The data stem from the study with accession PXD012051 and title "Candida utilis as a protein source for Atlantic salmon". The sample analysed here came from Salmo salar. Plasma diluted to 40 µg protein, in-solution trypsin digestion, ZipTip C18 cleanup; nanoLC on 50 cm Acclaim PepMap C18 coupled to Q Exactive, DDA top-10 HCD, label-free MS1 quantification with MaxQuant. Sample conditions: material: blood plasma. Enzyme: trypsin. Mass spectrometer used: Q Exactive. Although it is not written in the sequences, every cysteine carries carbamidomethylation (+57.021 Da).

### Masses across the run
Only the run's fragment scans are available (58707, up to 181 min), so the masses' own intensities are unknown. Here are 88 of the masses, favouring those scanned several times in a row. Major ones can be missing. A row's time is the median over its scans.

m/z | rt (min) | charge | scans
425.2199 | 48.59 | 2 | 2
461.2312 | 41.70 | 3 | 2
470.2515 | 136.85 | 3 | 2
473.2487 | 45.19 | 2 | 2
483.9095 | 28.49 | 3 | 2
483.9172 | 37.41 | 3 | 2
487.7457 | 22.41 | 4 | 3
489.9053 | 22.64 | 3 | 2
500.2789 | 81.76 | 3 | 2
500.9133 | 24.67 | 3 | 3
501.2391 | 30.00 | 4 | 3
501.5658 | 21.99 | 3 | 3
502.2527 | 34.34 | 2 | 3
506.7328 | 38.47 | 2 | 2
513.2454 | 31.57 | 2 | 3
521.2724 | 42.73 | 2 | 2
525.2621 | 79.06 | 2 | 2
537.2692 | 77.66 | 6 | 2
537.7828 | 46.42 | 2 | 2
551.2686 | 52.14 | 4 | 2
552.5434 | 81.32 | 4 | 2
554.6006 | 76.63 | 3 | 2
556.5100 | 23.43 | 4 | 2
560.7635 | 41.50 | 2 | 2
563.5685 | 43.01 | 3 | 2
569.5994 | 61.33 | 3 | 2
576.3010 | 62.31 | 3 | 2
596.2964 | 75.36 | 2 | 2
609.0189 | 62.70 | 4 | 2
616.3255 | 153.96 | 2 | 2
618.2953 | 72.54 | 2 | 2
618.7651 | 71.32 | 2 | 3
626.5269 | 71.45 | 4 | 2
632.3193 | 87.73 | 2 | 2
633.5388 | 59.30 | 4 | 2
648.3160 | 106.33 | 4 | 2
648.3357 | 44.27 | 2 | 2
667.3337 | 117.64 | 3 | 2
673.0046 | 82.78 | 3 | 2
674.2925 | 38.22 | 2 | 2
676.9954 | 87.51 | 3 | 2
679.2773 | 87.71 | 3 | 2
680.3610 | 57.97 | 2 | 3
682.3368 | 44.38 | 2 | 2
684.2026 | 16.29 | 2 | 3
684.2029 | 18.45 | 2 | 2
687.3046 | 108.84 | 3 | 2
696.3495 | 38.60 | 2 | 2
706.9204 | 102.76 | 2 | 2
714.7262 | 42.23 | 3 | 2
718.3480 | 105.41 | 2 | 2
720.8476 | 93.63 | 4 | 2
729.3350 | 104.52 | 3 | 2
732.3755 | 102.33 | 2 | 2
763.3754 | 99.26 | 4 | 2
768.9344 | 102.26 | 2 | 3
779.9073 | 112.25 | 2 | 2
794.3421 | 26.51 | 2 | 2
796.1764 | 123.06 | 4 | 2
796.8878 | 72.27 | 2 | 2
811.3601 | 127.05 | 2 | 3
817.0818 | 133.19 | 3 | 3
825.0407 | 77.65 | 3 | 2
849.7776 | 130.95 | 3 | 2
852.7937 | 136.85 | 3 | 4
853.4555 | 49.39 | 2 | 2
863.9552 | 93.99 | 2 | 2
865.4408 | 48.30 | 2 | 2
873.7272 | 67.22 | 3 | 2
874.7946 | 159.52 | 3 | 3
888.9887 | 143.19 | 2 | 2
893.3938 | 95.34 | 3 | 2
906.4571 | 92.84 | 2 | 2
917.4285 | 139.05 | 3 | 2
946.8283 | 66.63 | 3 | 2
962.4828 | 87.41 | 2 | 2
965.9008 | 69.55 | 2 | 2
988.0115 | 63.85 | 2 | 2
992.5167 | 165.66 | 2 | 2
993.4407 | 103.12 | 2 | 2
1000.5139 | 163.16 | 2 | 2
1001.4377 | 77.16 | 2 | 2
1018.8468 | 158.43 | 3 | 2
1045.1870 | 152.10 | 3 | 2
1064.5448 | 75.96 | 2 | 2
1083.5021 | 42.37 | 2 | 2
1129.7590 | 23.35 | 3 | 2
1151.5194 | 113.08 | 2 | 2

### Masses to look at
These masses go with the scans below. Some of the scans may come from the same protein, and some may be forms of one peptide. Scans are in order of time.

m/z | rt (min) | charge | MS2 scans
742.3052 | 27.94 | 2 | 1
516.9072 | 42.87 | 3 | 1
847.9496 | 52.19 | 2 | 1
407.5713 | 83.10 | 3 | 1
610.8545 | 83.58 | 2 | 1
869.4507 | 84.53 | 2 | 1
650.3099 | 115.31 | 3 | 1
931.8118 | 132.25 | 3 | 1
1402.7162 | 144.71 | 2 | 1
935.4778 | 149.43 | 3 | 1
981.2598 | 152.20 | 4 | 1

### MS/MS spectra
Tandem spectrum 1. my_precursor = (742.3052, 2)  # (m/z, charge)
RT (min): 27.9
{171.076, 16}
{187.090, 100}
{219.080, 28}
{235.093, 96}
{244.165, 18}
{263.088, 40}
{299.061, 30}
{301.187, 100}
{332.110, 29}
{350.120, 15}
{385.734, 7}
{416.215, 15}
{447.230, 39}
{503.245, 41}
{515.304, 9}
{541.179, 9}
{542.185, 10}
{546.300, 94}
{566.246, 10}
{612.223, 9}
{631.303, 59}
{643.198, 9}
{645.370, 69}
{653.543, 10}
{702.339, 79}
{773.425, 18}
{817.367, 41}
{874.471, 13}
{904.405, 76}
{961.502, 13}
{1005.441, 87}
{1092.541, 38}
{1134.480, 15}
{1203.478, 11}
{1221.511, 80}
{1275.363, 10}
Plausible peptides:
#1 MMSETSDAGASDGPK [99%]
Source protein: a variant or close relative of Alpha-2-macroglobulin isoform X1 (LOC106612540, A0ABM3FAX4)
Marked peaks: 244.165 = y2, 301.187 = y3, 416.215 = y4, 503.245 = y5, 631.303 = y7, 702.339 = y8, 817.367 = y9, 904.405 = y10, 1005.441 = y11, 1134.480 = y12, 1221.511 = y13, 263.088 = b2, 350.120 = b3, 332.110 = b3-H2O, 235.093 = a2, 219.080 = internal-MS

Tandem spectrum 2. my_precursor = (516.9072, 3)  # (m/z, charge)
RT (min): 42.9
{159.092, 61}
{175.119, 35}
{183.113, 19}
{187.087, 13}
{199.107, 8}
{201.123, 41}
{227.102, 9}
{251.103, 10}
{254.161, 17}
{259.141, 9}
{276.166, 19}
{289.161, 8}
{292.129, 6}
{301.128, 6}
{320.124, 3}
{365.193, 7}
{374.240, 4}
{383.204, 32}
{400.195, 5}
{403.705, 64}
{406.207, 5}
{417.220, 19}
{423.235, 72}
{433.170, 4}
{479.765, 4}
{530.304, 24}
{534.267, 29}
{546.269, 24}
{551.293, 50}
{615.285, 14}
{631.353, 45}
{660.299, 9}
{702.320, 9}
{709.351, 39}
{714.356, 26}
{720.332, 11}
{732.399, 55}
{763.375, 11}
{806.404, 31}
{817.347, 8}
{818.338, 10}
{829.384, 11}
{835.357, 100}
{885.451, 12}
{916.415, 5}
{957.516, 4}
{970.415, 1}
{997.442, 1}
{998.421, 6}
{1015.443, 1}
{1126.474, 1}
Plausible peptides:
#1 RPEYSSDYQFTR [99%]
Source protein: Alpha-2-macroglobulin isoform X1 (LOC106612540, A0ABM3FAX4)
Marked peaks: 175.119 = y1, 276.166 = y2, 423.235 = y3, 551.293 = y4, 714.356 = y5, 829.384 = y6, 916.415 = y7, 254.161 = b2, 383.204 = b3, 546.269 = b4, 720.332 = b6, 835.357 = b7, 998.421 = b8, 1126.474 = b9, 259.141 = y2-NH3, 406.207 = y3-NH3, 534.267 = y4-NH3, 365.193 = b3-H2O, 615.285 = b5-H2O, 702.320 = b6-H2O, 817.347 = b7-H2O, 818.338 = b7-NH3, 199.107 = internal-PE-CO, 227.102 = internal-PE, 251.103 = internal-YS, 292.129 = internal-YQ
Probable second peptide in the scan: GGWTTIQNR (2+, m/z 516.76): 289.161 = y2, 301.128 = b3, 417.220 = y3, 530.304 = y4, 631.353 = y5, 732.399 = y6

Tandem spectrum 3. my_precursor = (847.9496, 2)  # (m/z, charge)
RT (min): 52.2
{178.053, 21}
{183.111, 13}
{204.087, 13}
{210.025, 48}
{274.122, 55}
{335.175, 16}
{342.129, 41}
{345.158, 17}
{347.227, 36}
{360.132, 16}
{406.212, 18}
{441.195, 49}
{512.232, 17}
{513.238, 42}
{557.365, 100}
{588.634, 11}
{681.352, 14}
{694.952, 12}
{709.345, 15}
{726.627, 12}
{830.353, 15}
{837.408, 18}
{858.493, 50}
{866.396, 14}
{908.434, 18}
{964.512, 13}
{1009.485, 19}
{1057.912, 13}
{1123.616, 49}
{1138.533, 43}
Plausible peptides:
#1 LCAQVHQATEPLSLK [99%]
Source protein: Alpha-2-macroglobulin isoform X1 (LOC106612540, A0ABM3FAX4)
Marked peaks: 347.227 = y3, 557.365 = y5, 858.493 = y8, 1123.616 = y10, 274.122 = b2, 345.158 = b3, 709.345 = b6, 837.408 = b7, 908.434 = b8, 1009.485 = b9, 1138.533 = b10, 681.352 = a6, 360.132 = internal-CAQ

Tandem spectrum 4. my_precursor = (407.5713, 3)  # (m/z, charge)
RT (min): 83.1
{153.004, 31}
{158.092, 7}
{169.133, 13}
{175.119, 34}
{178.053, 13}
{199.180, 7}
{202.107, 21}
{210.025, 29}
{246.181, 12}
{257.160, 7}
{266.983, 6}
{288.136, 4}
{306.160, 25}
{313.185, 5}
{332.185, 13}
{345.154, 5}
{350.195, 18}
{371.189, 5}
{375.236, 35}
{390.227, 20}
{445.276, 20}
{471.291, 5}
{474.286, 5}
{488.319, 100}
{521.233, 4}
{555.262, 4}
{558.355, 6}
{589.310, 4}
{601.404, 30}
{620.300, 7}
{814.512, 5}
Plausible peptides:
#1 ASFTNVIITVR [99%]
Source protein: Alpha-2-macroglobulin isoform X1 (LOC106612540, A0ABM3FAX4)
Marked peaks: 175.119 = y1, 375.236 = y3, 488.319 = y4, 601.404 = y5, 814.512 = y7, 521.233 = b5, 620.300 = b6, 158.092 = y1-NH3, 257.160 = y2-NH3, 471.291 = y4-NH3, 288.136 = b3-H2O

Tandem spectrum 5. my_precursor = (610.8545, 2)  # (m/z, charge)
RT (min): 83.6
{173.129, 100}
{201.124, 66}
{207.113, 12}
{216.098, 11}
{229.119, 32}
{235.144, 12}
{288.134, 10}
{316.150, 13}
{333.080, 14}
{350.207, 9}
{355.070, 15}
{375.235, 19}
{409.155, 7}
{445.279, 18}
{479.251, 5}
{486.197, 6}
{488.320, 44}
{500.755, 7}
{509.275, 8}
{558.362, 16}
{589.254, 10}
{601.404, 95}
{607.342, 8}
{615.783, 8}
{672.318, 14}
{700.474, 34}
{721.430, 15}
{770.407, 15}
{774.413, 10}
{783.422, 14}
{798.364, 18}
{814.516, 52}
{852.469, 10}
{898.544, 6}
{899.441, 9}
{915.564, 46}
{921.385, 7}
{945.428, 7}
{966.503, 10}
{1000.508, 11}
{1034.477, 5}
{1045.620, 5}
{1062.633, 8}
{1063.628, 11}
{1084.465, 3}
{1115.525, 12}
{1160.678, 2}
The same neutral mass as scan 4, in a different charge state and at about the same time. The peaks in common include scan 4's y3, y4, y5 and y7.
Plausible peptides:
#1 ASFTNVIITVR [99%]
Source protein: Alpha-2-macroglobulin isoform X1 (LOC106612540, A0ABM3FAX4)
Marked peaks: 375.235 = y3, 488.320 = y4, 601.404 = y5, 700.474 = y6, 814.516 = y7, 915.564 = y8, 1062.633 = y9, 898.544 = y8-NH3, 288.134 = b3-H2O

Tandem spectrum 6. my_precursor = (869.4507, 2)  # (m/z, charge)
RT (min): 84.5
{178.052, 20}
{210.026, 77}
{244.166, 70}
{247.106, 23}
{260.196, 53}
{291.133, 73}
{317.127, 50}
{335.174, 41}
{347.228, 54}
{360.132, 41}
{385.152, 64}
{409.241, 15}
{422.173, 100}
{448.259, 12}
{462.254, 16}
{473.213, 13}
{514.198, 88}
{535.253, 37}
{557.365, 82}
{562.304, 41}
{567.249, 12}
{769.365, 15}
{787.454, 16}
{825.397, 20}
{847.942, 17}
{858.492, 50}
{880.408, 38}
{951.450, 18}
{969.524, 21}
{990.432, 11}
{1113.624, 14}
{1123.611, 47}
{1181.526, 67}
Against scan 3, this peptide measures about 43.00 Da heavier. The peaks in common include scan 3's y3, y5, y8 and y10. Moved by the same mass: scan 3's b2 to 317.127, b7 to 880.408, b8 to 951.450, b10 to 1181.526.
Plausible peptides:
#1 [Carbamyl]-LCAQVHQATEPLSLK [75%]
#2 other [25%]
Source protein: Alpha-2-macroglobulin isoform X1 (LOC106612540, A0ABM3FAX4), if the peptide is right
Marked peaks: 260.196 = y2, 347.228 = y3, 557.365 = y5, 787.454 = y7, 858.492 = y8, 1123.611 = y10, 562.304 = y10++, 317.127 = b2, 880.408 = b7, 951.450 = b8, 1181.526 = b10, 969.524 = y9-NH3, 360.132 = internal-CAQ

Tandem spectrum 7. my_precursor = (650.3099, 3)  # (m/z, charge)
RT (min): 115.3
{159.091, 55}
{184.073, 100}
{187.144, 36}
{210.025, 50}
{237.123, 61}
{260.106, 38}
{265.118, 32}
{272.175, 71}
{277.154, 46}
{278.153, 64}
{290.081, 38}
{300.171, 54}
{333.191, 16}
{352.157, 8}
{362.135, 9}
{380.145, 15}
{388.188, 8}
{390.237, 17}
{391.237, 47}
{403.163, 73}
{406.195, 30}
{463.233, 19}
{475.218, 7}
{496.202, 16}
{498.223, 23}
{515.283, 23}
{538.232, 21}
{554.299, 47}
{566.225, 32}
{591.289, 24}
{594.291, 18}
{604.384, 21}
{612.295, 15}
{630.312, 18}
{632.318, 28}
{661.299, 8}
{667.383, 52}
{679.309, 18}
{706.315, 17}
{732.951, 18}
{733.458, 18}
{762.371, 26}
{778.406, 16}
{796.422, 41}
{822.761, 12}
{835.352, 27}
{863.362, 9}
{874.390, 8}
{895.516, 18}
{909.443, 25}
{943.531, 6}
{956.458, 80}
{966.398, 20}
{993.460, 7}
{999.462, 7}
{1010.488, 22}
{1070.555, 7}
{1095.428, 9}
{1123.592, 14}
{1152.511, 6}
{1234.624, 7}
Plausible peptides:
#1 WLYESSNICELYLMK [99%]
Source protein: Alpha-2-macroglobulin isoform X1 (LOC106612540, A0ABM3FAX4)
Marked peaks: 278.153 = y2, 391.237 = y3, 554.299 = y4, 667.383 = y5, 796.422 = y6, 956.458 = y7, 300.171 = b2, 463.233 = b3, 679.309 = b5, 993.460 = b8, 661.299 = b5-H2O, 863.362 = b7-NH3, 272.175 = a2, 362.135 = internal-YES-H2O, 380.145 = internal-YES, 388.188 = internal-LYE-H2O, 390.237 = internal-LYL, 403.163 = internal-ICE, 406.195 = internal-LYE, 566.225 = internal-CELY, 159.091 = Imm-W

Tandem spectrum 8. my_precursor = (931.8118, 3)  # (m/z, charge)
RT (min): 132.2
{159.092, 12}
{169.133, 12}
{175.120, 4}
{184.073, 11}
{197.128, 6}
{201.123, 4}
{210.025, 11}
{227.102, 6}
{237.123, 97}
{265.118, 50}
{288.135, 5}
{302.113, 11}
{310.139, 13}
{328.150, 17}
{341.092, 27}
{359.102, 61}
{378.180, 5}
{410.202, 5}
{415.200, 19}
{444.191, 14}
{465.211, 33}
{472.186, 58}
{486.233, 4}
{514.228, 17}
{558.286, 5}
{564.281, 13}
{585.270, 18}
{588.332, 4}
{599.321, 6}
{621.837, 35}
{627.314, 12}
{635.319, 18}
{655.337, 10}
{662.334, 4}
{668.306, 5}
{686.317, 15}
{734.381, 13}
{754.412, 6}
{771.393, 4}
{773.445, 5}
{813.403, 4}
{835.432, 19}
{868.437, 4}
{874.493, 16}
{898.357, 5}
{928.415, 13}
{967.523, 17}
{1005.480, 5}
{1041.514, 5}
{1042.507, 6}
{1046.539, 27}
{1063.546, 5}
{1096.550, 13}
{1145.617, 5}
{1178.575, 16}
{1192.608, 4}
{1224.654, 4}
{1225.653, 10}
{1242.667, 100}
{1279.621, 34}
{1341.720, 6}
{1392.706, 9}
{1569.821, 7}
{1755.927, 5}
Plausible peptides:
#1 TYFPETWIWDLVPVGDTGKVNVEK [90%]
Source protein: a variant or close relative of Alpha-2-macroglobulin isoform X1 (LOC106612540, A0ABM3FAX4)
Marked peaks: 588.332 = y5, 773.445 = y7, 874.493 = y8, 1046.539 = y10, 1145.617 = y11, 1242.667 = y12, 621.837 = y12++, 1341.720 = y13, 1569.821 = y15, 1755.927 = y16, 265.118 = b2, 1224.654 = y12-H2O, 1225.653 = y12-NH3, 237.123 = a2, 310.139 = internal-PET-H2O, 328.150 = internal-PET, 514.228 = internal-PETW, 627.314 = internal-PETWI, 159.092 = Imm-W

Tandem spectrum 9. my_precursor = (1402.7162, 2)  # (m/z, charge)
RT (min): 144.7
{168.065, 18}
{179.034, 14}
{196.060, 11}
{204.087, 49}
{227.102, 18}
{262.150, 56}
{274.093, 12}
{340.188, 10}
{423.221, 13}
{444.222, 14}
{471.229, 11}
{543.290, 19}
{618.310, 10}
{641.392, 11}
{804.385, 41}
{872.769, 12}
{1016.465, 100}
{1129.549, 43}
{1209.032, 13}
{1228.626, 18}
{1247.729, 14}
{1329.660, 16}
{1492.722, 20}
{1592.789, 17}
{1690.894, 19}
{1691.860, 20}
Plausible peptides:
#1 MPELTPFAQVVVYTVLPDGEAVADSR [90%]
Source protein: Alpha-2-macroglobulin isoform X1 (LOC106612540, A0ABM3FAX4)
Marked peaks: 262.150 = y2, 618.310 = y6, 804.385 = y8, 1016.465 = y10, 1129.549 = y11, 1228.626 = y12, 1329.660 = y13, 1492.722 = y14, 1690.894 = y16, 471.229 = b4, 227.102 = internal-PE, 340.188 = internal-PEL, 444.222 = internal-PFAQ, 543.290 = internal-PFAQV

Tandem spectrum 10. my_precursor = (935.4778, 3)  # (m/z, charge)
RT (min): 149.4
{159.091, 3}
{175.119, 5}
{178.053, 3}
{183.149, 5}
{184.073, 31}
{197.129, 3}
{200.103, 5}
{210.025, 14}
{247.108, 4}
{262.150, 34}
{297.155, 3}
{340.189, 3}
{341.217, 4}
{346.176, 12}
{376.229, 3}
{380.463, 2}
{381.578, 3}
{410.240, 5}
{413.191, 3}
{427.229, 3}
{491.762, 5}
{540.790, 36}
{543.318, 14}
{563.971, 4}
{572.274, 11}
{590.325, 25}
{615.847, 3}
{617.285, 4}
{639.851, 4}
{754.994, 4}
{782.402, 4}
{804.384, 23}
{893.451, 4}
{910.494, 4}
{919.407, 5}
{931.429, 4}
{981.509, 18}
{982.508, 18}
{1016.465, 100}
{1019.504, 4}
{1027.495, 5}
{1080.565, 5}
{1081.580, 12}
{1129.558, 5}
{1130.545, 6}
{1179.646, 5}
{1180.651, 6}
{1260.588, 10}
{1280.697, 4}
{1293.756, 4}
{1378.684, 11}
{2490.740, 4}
The same neutral mass as scan 9, in a different charge state, but 5 min later. Shared peaks include that scan's y2, y8, y10 and y11.
Plausible peptides:
#1 MPELTPFAQVVVYTVLPDGEAVADSR [90%]
Source protein: Alpha-2-macroglobulin isoform X1 (LOC106612540, A0ABM3FAX4)
Marked peaks: 175.119 = y1, 262.150 = y2, 804.384 = y8, 919.407 = y9, 1016.465 = y10, 1129.558 = y11, 572.274 = b5, 340.189 = internal-PEL, 346.176 = internal-TPF

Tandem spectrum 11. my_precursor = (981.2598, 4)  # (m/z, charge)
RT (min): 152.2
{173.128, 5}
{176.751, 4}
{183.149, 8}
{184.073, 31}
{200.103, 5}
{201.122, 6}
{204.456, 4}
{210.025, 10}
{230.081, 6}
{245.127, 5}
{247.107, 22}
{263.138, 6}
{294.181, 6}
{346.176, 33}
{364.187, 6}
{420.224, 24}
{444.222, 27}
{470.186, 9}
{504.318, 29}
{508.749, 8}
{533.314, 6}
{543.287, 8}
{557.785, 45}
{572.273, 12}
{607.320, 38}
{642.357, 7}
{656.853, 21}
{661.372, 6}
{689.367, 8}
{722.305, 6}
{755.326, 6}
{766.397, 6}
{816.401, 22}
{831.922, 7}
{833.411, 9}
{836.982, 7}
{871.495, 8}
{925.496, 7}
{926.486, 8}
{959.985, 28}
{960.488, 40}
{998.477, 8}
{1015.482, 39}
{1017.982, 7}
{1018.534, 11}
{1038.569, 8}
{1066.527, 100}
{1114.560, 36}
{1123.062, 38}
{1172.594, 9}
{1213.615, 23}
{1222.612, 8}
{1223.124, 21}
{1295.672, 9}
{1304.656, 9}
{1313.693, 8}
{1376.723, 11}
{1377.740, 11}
Plausible peptides:
#1 MPELTPFAQVVVYTVLPDGEAVADSRDFPIQ[Deamidated]LCLK picked at isotope +2 [80%]
#2 MPELTPFAQVVVYTVLPDGEAVADSRDFPIQLCLK picked at isotope +3 [10%]
Either deamidation, or the instrument picked a heavier isotope.
Source protein: Alpha-2-macroglobulin isoform X1 (LOC106612540, A0ABM3FAX4)
Marked peaks for the first candidate: 420.224 = y3, 533.314 = y4, 1377.740 = y11, 689.367 = y11++, 831.922 = y14++, 960.488 = y17++, 1017.982 = y18++, 1066.527 = y19++, 1123.062 = y20++, 1172.594 = y21++, 1223.124 = y22++, 1304.656 = y23++, 572.273 = b5, 816.401 = b7, 1015.482 = b9, 1114.560 = b10, 1213.615 = b11, 998.477 = b9-NH3, 1295.672 = b12-NH3, 173.128 = internal-TV-CO, 200.103 = internal-AQ, 201.122 = internal-TV, 245.127 = internal-PF, 263.138 = internal-VY, 346.176 = internal-TPF, 364.187 = internal-VYT, 444.222 = internal-PFAQ, 470.186 = internal-PDGEA, 642.357 = internal-PFAQVV

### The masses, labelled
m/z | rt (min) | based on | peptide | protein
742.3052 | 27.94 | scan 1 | MMSETSDAGASDGPK | a variant or close relative of Alpha-2-macroglobulin isoform X1 (A0ABM3FAX4)
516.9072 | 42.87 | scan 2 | RPEYSSDYQFTR | Alpha-2-macroglobulin isoform X1 (A0ABM3FAX4)
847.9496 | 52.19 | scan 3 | LCAQVHQATEPLSLK | Alpha-2-macroglobulin isoform X1 (A0ABM3FAX4)
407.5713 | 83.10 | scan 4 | ASFTNVIITVR | Alpha-2-macroglobulin isoform X1 (A0ABM3FAX4)
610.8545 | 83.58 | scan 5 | ASFTNVIITVR | Alpha-2-macroglobulin isoform X1 (A0ABM3FAX4)
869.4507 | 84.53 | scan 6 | [Carbamyl]-LCAQVHQATEPLSLK (uncertain) | Alpha-2-macroglobulin isoform X1 (A0ABM3FAX4), if the peptide is right
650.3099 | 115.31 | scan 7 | WLYESSNICELYLMK | Alpha-2-macroglobulin isoform X1 (A0ABM3FAX4)
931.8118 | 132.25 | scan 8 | TYFPETWIWDLVPVGDTGKVNVEK | a variant or close relative of Alpha-2-macroglobulin isoform X1 (A0ABM3FAX4)
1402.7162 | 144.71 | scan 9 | MPELTPFAQVVVYTVLPDGEAVADSR | Alpha-2-macroglobulin isoform X1 (A0ABM3FAX4)
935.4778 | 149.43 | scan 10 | MPELTPFAQVVVYTVLPDGEAVADSR | Alpha-2-macroglobulin isoform X1 (A0ABM3FAX4)
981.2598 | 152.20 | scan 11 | MPELTPFAQVVVYTVLPDGEAVADSRDFPIQ[Deamidated]LCLK picked at isotope +2 (uncertain) | Alpha-2-macroglobulin isoform X1 (A0ABM3FAX4)

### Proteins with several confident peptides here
- Scans 1, 2, 3, 4, 5, 7, 8, 9, 10 and 11: 8 peptides of Alpha-2-macroglobulin isoform X1 (LOC106612540, A0ABM3FAX4) or of its close relatives. Scan 6 may belong here too.